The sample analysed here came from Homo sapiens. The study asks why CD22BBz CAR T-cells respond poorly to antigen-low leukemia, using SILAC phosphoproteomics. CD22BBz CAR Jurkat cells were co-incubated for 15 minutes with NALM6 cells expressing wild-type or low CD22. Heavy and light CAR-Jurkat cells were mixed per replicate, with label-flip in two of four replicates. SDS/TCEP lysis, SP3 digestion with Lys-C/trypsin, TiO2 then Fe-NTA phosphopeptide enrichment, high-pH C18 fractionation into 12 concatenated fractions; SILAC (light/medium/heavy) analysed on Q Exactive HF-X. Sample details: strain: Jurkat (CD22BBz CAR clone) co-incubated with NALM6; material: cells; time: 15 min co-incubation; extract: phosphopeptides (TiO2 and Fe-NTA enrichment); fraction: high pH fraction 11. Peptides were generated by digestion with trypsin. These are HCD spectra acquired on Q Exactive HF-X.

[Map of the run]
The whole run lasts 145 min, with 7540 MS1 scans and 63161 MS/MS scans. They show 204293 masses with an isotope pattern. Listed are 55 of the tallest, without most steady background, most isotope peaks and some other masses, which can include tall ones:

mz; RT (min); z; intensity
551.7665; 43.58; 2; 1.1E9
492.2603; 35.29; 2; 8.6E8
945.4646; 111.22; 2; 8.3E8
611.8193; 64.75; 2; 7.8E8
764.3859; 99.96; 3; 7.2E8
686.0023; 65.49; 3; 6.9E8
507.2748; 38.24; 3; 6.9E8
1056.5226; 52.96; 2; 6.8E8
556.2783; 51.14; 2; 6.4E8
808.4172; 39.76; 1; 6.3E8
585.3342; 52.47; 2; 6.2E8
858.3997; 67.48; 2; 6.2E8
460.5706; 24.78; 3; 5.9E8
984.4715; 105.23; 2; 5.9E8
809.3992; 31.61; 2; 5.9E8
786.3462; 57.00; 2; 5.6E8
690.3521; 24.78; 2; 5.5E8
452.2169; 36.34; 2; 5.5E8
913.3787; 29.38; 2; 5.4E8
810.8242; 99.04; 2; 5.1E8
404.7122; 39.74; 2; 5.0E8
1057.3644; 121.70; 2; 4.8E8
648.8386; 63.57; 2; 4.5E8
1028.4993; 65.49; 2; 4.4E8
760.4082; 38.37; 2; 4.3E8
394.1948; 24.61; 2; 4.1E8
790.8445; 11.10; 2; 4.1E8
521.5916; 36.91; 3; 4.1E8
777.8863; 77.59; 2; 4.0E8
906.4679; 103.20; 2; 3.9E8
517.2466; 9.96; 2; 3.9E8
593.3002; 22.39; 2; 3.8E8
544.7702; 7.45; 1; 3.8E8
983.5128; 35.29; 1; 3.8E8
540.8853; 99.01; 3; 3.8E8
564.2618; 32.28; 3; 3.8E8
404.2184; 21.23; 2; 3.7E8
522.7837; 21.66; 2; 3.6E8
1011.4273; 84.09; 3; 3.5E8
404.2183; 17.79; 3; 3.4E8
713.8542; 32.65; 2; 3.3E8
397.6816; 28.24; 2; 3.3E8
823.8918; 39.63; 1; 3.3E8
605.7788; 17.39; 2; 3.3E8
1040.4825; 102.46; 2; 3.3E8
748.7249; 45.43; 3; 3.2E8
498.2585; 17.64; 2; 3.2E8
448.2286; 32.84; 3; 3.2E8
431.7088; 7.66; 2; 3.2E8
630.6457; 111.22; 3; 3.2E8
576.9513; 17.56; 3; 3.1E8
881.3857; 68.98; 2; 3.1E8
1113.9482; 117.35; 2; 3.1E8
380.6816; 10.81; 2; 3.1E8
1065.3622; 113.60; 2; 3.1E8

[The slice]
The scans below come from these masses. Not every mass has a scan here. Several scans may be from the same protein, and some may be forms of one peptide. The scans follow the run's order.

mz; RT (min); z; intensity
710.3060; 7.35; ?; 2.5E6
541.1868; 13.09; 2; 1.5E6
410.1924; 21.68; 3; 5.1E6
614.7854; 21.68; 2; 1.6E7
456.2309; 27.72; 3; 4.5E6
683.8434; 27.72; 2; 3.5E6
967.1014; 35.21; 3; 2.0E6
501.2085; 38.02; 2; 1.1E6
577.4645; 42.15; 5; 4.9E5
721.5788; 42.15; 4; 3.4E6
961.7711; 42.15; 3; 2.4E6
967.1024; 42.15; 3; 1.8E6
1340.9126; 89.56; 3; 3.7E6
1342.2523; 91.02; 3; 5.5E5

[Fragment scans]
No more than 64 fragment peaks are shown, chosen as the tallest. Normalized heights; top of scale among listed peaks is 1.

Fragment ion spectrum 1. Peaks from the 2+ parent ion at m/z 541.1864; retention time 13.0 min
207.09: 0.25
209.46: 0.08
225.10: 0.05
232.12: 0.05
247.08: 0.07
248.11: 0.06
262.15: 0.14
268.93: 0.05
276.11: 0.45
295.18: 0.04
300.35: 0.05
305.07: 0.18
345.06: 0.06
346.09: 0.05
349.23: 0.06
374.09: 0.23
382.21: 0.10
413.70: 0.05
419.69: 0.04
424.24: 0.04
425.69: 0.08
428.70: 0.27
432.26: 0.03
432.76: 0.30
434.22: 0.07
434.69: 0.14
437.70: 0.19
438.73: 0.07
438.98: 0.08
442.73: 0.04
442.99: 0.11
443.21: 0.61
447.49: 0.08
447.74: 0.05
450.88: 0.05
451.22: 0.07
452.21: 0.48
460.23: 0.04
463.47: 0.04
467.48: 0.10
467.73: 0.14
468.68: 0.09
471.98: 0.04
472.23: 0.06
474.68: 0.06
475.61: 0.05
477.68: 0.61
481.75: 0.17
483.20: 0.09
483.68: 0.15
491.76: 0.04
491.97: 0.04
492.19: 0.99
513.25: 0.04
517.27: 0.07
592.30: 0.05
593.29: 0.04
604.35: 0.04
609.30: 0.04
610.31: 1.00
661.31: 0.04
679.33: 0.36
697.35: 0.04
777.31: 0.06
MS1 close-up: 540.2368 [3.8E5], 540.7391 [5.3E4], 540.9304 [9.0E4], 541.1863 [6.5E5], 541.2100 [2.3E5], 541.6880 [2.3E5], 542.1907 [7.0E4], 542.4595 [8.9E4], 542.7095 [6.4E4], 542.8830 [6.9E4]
Fragment ions: 207.09 (b2-H3PO4); 295.18 (y2); 305.07 (b2); 374.09 (b3-H3PO4); 382.21 (y3); 492.19 (prec-H3PO4^2); 513.25 (y4); 592.30 (y5-H2O); 593.29 (y5-NH3); 610.31 (y5); 679.33 (y6-H3PO4); 777.31 (y6)
Peptide matches:
#1 S(+79.97)HS(+79.97)PMSNR(+6.02), 0.99
From: Transformer-2 protein homolog alpha (TRA2A, Q13595)

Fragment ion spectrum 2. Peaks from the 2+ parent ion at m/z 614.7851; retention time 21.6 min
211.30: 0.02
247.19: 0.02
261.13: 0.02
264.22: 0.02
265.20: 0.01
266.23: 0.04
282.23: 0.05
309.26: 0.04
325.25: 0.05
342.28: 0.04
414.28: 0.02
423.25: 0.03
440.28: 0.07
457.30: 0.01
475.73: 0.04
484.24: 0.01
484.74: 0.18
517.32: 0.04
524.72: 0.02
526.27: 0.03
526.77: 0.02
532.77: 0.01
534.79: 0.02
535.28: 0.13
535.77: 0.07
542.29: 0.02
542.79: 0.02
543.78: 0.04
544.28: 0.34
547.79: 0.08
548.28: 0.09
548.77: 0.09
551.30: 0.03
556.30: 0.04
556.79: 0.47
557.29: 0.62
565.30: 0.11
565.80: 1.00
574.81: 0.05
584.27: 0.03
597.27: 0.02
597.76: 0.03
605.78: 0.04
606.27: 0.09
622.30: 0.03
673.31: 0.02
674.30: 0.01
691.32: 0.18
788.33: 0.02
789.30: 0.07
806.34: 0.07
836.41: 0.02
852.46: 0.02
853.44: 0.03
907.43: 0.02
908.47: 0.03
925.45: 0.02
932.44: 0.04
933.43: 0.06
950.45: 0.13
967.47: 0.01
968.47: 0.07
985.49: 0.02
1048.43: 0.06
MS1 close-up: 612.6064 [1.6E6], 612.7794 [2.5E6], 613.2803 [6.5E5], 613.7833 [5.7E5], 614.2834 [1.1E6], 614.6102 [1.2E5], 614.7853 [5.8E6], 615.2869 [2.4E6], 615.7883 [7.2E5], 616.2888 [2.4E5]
Fragment ions: 325.25 (b2); 423.25 (b3-NH3); 440.28 (b3); 475.73 (b7-H3PO4^2); 484.74 (y7-H3PO4^2); 524.72 (b7^2); 565.80 (prec-H3PO4^2); 605.78 (prec-H2O^2); 606.27 (prec-NH3^2); 622.30 (y4); 691.32 (y5-H3PO4); 806.34 (y6-H3PO4); 950.45 (b7-H3PO4); 968.47 (y7-H3PO4); 1048.43 (b7)
Peptide matches:
#1 R(+6.02)R(+6.02)DS(+79.97)YYDR(+6.02), 0.99
From: Transformer-2 protein homolog alpha (TRA2A, Q13595)

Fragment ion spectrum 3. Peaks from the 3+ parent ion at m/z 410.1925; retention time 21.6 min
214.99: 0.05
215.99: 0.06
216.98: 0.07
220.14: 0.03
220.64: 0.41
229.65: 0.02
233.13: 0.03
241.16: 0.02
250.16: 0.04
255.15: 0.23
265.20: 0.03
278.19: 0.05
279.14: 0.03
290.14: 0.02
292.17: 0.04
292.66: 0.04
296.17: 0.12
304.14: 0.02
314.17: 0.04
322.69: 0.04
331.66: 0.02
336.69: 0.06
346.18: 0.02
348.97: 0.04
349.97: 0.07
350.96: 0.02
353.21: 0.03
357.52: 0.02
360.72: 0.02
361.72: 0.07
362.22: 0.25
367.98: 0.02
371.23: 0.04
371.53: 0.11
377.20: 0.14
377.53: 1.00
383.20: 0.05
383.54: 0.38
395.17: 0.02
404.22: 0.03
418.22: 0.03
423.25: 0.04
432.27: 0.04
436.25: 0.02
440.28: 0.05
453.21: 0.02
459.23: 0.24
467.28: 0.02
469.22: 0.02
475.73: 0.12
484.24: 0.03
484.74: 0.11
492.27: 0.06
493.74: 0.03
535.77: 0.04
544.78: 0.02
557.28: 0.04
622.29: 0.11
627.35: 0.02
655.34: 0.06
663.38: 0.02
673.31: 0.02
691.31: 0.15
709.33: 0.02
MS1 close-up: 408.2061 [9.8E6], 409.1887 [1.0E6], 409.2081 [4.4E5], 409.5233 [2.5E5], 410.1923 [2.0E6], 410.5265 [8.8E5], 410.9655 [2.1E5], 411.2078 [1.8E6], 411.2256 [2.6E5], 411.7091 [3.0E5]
Fragment ions: 220.64 (b3^2); 255.15 (b4-H3PO4^2); 279.14 (y2-NH3); 296.17 (y2); 304.14 (b4^2); 336.69 (b5-H3PO4^2); 377.53 (prec-H3PO4^3); 418.22 (b6-H3PO4^2); 423.25 (b3-NH3); 440.28 (b3); 459.23 (y3); 475.73 (b7-H3PO4^2); 484.74 (y7-H3PO4^2); 622.29 (y4); 691.31 (y5-H3PO4)
Peptide matches:
#1 R(+6.02)R(+6.02)DS(+79.97)YYDR(+6.02), 0.99
From: Transformer-2 protein homolog alpha (TRA2A, Q13595)

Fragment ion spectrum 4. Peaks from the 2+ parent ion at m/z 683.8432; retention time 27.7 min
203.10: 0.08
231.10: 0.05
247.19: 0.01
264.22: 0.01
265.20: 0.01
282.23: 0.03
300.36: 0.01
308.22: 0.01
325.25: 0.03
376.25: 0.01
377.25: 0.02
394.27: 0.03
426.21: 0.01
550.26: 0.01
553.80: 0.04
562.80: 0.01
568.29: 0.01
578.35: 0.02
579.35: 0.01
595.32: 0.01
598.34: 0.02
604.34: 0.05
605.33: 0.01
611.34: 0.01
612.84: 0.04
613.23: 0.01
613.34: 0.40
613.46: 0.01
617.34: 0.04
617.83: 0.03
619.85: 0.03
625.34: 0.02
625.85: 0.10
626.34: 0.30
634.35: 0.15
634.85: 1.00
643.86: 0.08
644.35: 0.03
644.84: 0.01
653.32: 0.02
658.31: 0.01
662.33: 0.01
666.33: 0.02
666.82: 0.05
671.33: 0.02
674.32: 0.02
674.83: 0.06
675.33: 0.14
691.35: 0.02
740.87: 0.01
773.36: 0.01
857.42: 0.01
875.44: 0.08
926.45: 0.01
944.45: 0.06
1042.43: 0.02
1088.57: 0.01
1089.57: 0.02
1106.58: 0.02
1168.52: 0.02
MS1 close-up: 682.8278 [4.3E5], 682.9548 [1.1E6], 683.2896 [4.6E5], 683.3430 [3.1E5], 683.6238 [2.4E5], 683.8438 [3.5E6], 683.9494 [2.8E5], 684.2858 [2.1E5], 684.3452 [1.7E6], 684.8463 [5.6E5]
Fragment ions: 308.22 (b2-NH3); 325.25 (b2); 394.27 (b3-H3PO4); 550.26 (b8^2); 553.80 (y9-H3PO4^2); 578.35 (b5-H3PO4); 634.85 (prec-H3PO4^2); 674.32 (y5-NH3); 674.83 (prec-H2O^2); 675.33 (prec-NH3^2); 691.35 (y5); 857.42 (y7-H2O); 875.44 (y7); 944.45 (y8-H3PO4); 1042.43 (y8); 1088.57 (b9-H3PO4); 1089.57 (b9-H3PO4 iso1); 1106.58 (y9-H3PO4)
Peptide matches:
#1 R(+6.02)R(+6.02)S(+79.97)PSPYYSR(+6.02), 0.95
From: Transformer-2 protein homolog alpha (TRA2A, Q13595) (or a close relative)

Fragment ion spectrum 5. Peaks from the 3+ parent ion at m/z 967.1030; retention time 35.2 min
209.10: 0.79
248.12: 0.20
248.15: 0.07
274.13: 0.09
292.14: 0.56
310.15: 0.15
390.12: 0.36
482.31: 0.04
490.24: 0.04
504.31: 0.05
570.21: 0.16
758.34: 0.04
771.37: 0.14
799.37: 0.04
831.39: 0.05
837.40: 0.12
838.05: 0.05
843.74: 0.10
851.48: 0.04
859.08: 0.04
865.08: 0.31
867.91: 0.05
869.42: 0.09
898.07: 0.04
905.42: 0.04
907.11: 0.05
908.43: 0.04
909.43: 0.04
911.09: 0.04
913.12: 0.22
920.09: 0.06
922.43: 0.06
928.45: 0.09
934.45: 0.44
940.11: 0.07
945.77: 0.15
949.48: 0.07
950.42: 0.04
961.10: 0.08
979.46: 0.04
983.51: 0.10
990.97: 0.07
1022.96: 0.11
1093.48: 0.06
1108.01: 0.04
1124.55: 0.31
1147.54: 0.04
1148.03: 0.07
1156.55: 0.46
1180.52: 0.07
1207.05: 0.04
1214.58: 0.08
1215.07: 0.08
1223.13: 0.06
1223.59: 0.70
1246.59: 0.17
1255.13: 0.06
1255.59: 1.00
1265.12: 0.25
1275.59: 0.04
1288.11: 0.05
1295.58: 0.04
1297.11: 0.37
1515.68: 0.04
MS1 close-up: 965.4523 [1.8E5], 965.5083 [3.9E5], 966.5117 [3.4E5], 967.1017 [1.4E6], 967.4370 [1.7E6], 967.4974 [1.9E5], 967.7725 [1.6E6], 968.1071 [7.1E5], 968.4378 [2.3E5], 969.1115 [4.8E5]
Fragment ions: 209.10 (b2); 292.14 (b3-H2O); 310.15 (b3); 490.24 (b5-H3PO4); 570.21 (b5-H2O); 758.34 (y21^2); 867.91 (y23^2); 922.43 (y14); 934.45 (prec-H3PO4^3); 945.77 (prec-CH4SO^3); 961.10 (prec-H2O^3); 990.97 (y25-CH4SO^2); 1022.96 (y25^2); 1093.48 (y17); 1108.01 (y27^2); 1124.55 (y28-CH4SO^2); 1147.54 (y28-H2O^2); 1148.03 (y28-NH3^2); 1156.55 (y28^2); 1180.52 (y18); 1246.59 (y30-H3PO4^2); 1295.58 (y30^2); 1297.11 (y31-H3PO4^2); 1515.68 (y21)
Peptide matches:
#1 AHTPT(+79.97)PGIYM(+15.99)GR(+6.02)PTHSGGGGGGGGGGGGGGGGR(+6.02), 0.45
#2 AHT(+79.97)PTPGIYM(+15.99)GR(+6.02)PTHSGGGGGGGGGGGGGGGGR(+6.02), 0.45
From: Transformer-2 protein homolog alpha (TRA2A, Q13595)

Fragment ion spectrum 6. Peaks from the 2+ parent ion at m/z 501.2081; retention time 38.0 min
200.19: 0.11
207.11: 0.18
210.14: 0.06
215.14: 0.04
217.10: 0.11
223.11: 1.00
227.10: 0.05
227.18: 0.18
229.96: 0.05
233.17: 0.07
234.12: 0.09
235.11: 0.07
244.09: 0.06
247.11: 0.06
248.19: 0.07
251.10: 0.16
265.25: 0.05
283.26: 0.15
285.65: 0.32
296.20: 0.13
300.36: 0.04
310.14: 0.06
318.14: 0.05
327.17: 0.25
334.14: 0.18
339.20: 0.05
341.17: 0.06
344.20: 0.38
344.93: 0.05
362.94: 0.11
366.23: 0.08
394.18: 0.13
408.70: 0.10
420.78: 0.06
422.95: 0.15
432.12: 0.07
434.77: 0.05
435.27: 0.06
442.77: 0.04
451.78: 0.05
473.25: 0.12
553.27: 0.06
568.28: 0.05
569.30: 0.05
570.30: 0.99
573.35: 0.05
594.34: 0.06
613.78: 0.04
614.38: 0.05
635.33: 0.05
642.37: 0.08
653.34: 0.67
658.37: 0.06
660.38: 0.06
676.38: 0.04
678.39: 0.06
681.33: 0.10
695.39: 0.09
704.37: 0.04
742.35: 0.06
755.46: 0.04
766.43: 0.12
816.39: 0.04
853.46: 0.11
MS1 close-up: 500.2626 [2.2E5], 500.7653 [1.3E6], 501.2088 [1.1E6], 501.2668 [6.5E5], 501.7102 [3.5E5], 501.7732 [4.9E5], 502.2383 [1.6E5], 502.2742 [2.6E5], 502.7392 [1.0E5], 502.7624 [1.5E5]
Fragment ions: 223.11 (a2); 227.10 (int PE); 251.10 (b2); 285.65 (y4^2); 334.14 (b3-H3PO4); 344.20 (y2); 408.70 (y6-H3PO4^2); 432.12 (b3); 473.25 (y3); 553.27 (y4-NH3); 570.30 (y4); 653.34 (y5-H3PO4)
Peptide matches:
#1 SYT(+79.97)PEYR(+6.02), 0.99
From: Transformer-2 protein homolog alpha (TRA2A, Q13595)

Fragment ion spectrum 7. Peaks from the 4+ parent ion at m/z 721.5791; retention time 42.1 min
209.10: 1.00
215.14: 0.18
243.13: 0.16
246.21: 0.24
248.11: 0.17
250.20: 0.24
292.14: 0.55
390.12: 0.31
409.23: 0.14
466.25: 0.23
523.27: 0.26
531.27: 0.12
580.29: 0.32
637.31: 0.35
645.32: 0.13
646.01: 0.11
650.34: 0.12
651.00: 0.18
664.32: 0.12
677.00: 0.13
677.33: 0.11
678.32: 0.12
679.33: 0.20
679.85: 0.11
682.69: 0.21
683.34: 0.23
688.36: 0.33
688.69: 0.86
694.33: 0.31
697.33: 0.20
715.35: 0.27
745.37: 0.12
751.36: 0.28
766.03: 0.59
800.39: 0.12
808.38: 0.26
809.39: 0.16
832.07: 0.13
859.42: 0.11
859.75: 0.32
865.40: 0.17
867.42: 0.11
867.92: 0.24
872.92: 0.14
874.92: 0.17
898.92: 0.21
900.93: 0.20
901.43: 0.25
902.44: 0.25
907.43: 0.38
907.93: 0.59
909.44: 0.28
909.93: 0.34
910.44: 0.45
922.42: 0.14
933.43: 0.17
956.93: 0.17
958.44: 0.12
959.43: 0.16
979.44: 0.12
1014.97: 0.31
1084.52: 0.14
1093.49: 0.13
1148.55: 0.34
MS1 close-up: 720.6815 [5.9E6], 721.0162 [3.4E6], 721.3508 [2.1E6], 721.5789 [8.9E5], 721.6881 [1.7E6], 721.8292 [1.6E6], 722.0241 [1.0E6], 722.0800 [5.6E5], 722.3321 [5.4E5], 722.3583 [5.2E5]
Fragment ions: 209.10 (b2); 292.14 (b3-H3PO4); 390.12 (b3); 409.23 (y5); 466.25 (y6); 523.27 (y7); 580.29 (y8); 637.31 (y9); 694.33 (y10); 751.36 (y11); 766.03 (y28^3); 808.38 (y12); 832.07 (y30^3); 865.40 (y13); 867.92 (y23^2); 922.42 (y14); 933.43 (y24^2); 979.44 (y15); 1014.97 (y25^2); 1093.49 (y17); 1148.55 (y28^2)
Peptide matches:
#1 AHT(+79.97)PTPGIYMGR(+6.02)PTHSGGGGGGGGGGGGGGGGR(+6.02), 0.98
From: Transformer-2 protein homolog alpha (TRA2A, Q13595)

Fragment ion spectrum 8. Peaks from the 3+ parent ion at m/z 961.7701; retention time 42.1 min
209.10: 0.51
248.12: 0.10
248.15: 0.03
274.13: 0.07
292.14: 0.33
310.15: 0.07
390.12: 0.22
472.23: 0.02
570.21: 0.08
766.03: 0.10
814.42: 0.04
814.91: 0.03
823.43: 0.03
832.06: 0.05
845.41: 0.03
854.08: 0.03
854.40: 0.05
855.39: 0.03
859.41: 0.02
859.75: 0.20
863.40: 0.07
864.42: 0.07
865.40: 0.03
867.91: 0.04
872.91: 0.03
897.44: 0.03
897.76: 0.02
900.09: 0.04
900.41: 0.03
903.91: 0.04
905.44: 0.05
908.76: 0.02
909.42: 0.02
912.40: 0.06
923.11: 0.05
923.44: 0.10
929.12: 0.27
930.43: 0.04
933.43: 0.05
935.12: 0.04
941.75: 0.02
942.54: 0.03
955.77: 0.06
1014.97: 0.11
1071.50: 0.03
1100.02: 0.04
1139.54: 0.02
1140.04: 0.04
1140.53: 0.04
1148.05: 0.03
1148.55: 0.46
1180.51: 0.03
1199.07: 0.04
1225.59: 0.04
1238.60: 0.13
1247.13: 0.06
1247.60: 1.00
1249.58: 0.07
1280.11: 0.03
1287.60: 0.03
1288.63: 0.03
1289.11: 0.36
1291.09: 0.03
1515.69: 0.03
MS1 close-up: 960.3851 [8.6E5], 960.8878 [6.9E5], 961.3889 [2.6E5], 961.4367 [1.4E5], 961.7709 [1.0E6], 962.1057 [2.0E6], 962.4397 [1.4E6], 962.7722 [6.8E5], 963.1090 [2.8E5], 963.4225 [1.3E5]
Same neutral mass as scan 7, in a different charge state and at about the same time. Recurring here: scan 7's b2, b3, y13, y23^2, y24^2, y25^2, y28^2 and y30^3.
Fragment ions: 209.10 (b2); 292.14 (b3-H3PO4); 390.12 (b3); 570.21 (b5-H2O); 832.06 (y30^3); 855.39 (b8); 859.41 (y23-NH3^2); 865.40 (y13); 867.91 (y23^2); 929.12 (prec-H3PO4^3); 933.43 (y24^2); 955.77 (prec-H2O^3); 1014.97 (y25^2); 1071.50 (y26^2); 1100.02 (y27^2); 1139.54 (y28-H2O^2); 1140.04 (y28-NH3^2); 1148.55 (y28^2); 1180.51 (y18); 1199.07 (y29^2); 1238.60 (y30-H2O^2); 1247.60 (y30^2); 1289.11 (y31-H3PO4^2); 1515.69 (y21)
Peptide matches:
#1 AHT(+79.97)PTPGIYMGR(+6.02)PTHSGGGGGGGGGGGGGGGGR(+6.02), 0.85
From: Transformer-2 protein homolog alpha (TRA2A, Q13595)

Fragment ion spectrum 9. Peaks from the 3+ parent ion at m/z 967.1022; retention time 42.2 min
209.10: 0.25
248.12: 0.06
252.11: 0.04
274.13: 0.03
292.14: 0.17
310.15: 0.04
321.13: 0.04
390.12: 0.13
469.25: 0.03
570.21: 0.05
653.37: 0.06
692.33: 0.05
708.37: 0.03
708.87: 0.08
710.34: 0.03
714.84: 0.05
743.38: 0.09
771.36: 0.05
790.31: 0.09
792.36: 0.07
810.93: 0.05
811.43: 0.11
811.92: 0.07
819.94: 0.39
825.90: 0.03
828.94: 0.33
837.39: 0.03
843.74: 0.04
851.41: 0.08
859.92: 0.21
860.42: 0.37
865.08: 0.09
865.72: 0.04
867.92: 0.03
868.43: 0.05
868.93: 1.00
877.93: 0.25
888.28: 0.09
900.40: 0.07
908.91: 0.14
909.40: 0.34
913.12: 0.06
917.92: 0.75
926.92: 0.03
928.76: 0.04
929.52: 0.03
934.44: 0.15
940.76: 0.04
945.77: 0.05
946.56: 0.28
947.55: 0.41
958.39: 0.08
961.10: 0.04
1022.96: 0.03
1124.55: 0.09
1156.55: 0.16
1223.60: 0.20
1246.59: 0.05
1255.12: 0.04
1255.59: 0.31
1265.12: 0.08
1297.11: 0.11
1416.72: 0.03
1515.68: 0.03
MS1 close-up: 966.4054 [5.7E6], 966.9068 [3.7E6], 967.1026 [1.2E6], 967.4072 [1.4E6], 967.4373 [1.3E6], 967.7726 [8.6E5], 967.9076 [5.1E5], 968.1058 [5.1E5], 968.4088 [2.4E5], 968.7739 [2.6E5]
Against scan 8, the neutral mass is about 16.00 Da heavier. The peaks in common include that scan's b2, b3, y21 and y23^2. Moved by the same mass, divided by the ion's charge: scan 8's y25^2 to 1022.96, y28^2 to 1156.55, y30^2 to 1255.59, y30^3 to 837.39.
Fragment ions: 209.10 (b2); 292.14 (b3-H3PO4); 390.12 (b3); 570.21 (b5-H2O); 837.39 (y30^3); 867.92 (y23^2); 868.43 (y23^2 iso1); 934.44 (prec-H3PO4^3); 945.77 (prec-CH4SO^3); 961.10 (prec-H2O^3); 1022.96 (y25^2); 1124.55 (y28-CH4SO^2); 1156.55 (y28^2); 1223.60 (y30-CH4SO^2); 1246.59 (y30-H2O^2); 1255.59 (y30^2); 1297.11 (y31-H3PO4^2); 1515.68 (y21)
Peptide matches:
#1 AHT(+79.97)PTPGIYM(+15.99)GR(+6.02)PTHSGGGGGGGGGGGGGGGGR(+6.02), 0.55
From: Transformer-2 protein homolog alpha (TRA2A, Q13595), if the peptide is right

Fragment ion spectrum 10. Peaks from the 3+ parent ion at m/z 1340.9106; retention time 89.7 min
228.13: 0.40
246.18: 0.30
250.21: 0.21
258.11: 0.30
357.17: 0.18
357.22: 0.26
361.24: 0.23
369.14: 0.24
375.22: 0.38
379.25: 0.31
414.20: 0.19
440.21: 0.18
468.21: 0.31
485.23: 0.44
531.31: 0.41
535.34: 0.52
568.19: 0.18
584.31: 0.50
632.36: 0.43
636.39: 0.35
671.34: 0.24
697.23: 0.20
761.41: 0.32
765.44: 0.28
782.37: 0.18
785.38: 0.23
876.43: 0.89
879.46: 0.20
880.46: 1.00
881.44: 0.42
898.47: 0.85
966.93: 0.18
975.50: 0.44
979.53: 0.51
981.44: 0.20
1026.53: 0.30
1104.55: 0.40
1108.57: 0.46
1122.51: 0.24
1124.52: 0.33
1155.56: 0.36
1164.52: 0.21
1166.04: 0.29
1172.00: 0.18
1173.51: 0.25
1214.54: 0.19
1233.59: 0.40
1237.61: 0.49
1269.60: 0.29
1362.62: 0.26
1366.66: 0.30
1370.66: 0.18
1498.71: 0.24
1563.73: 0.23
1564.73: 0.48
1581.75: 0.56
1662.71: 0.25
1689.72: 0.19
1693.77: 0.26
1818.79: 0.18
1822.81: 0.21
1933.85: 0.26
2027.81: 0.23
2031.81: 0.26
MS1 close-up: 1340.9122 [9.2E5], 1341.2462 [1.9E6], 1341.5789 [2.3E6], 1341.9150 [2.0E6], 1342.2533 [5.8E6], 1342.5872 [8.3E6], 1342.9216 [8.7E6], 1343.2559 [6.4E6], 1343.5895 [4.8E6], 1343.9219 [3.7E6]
Fragment ions: 228.13 (b2); 246.18 (y2); 258.11 (int QE); 357.22 (y3-H2O); 375.22 (y3); 414.20 (b4); 468.21 (b5-NH3); 485.23 (b5); 531.31 (y5); 584.31 (b6); 632.36 (y6); 671.34 (b7); 761.41 (y7); 785.38 (b8); 876.43 (y8); 880.46 (b9-H2O); 881.44 (b9-NH3); 898.47 (b9); 975.50 (y9); 1026.53 (b10); 1104.55 (y10); 1122.51 (y20-H3PO4^2); 1155.56 (b11); 1233.59 (y11); 1269.60 (b12); 1362.62 (y12); 1370.66 (b13); 1498.71 (b14); 1581.75 (b15-H3PO4); 1662.71 (b15-NH3); 1689.72 (y15-H3PO4); 1818.79 (y16-H3PO4); 2027.81 (y17-NH3)
Peptide matches:
#1 VQGEAVSNIQENTQT(+79.97)PTVQEES(+79.97)EEEEVDETGVEVK, 0.85
#2 VQGEAVSNIQENTQT(+79.97)PT(+79.97)VQEESEEEEVDETGVEVK, 0.05
#3 VQGEAVSNIQENTQTPT(+79.97)VQEES(+79.97)EEEEVDETGVEVK, 0.05
From: Nascent polypeptide-associated complex subunit alpha (NACA, Q13765)

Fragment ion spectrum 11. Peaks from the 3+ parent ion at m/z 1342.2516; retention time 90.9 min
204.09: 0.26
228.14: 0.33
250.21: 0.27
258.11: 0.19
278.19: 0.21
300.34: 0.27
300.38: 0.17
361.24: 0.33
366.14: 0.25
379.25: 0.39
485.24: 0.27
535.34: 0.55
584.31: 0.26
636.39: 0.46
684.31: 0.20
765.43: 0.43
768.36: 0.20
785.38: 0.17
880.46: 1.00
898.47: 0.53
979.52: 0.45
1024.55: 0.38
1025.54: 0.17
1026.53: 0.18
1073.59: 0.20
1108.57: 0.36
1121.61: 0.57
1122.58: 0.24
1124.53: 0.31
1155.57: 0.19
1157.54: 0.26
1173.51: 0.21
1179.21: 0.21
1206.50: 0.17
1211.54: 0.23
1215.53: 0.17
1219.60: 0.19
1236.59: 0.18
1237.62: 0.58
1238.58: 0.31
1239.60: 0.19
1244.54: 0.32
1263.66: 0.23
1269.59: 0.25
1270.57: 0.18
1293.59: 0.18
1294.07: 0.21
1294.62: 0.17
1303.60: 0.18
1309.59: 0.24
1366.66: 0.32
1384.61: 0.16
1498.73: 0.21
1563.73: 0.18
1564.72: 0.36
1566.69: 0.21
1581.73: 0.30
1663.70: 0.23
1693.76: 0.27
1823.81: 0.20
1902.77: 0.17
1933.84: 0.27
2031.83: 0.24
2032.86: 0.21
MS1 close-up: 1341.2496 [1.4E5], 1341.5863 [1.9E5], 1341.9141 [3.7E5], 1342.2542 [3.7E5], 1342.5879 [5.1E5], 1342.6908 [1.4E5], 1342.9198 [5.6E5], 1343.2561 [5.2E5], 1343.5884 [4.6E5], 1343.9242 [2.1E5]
Against scan 10, the neutral mass is about 4.02 Da heavier. The peaks in common include scan 10's b2, b5, b6, b8, b9, b10, b11 and b14. Shifted by that mass: that scan's y2 to 250.21, y3 to 379.25, y5 to 535.34, y6 to 636.39, y7 to 765.43.
Fragment ions: 228.14 (b2); 250.21 (y2); 258.11 (int QE); 361.24 (y3-H2O); 379.25 (y3); 485.24 (b5); 535.34 (y5); 584.31 (b6); 636.39 (y6); 765.43 (y7); 768.36 (b8-NH3); 785.38 (b8); 880.46 (y8); 898.47 (b9); 979.52 (y9); 1026.53 (b10); 1108.57 (y10); 1124.53 (y20-H3PO4^2); 1155.57 (b11); 1173.51 (y20^2); 1219.60 (y11-H2O); 1237.62 (y11); 1309.59 (prec-H3PO4^3); 1366.66 (y12); 1498.73 (b14); 1564.72 (y14-H3PO4); 1581.73 (b15-H3PO4); 1693.76 (y15-H3PO4); 1902.77 (y16-H2O); 2031.83 (y17-NH3)
Peptide matches:
#1 VQGEAVSNIQENTQT(+79.97)PTVQEES(+79.97)EEEEVDETGVEVK(+4.03), 0.80
#2 VQGEAVSNIQENT(+79.97)QTPTVQEES(+79.97)EEEEVDETGVEVK(+4.03), 0.15
From: Nascent polypeptide-associated complex subunit alpha (NACA, Q13765)

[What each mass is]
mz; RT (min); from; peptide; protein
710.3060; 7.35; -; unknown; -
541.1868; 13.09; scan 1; S(+79.97)HS(+79.97)PMSNR(+6.02); TRA2A
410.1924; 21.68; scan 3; R(+6.02)R(+6.02)DS(+79.97)YYDR(+6.02); TRA2A
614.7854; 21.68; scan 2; R(+6.02)R(+6.02)DS(+79.97)YYDR(+6.02); TRA2A
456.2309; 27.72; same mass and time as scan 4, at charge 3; R(+6.02)R(+6.02)S(+79.97)PSPYYSR(+6.02); TRA2A (or a close relative)
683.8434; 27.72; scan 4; R(+6.02)R(+6.02)S(+79.97)PSPYYSR(+6.02); TRA2A (or a close relative)
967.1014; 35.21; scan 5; AHTPT(+79.97)PGIYM(+15.99)GR(+6.02)PTHSGGGGGGGGGGGGGGGGR(+6.02) (site uncertain); TRA2A
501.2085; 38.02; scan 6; SYT(+79.97)PEYR(+6.02); TRA2A
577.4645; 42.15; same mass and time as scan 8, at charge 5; AHT(+79.97)PTPGIYMGR(+6.02)PTHSGGGGGGGGGGGGGGGGR(+6.02); TRA2A
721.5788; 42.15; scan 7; AHT(+79.97)PTPGIYMGR(+6.02)PTHSGGGGGGGGGGGGGGGGR(+6.02); TRA2A
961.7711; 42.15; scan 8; AHT(+79.97)PTPGIYMGR(+6.02)PTHSGGGGGGGGGGGGGGGGR(+6.02); TRA2A
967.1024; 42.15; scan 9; AHT(+79.97)PTPGIYM(+15.99)GR(+6.02)PTHSGGGGGGGGGGGGGGGGR(+6.02) (uncertain); TRA2A, if the peptide is right
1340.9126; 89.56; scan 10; VQGEAVSNIQENTQT(+79.97)PTVQEES(+79.97)EEEEVDETGVEVK (site uncertain); NACA
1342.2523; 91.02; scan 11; VQGEAVSNIQENTQT(+79.97)PTVQEES(+79.97)EEEEVDETGVEVK(+4.03) (site uncertain); NACA

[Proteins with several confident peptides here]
- Scans 1, 2, 3, 4, 5, 6, 7 and 8: 5 peptides of Transformer-2 protein homolog alpha (TRA2A, Q13595). These scans cover residues 86-92, 98-105, 200-240 and 258-267 of its 282 residues. 1 of the peptides could also come from a close relative. Scan 9 may belong here too.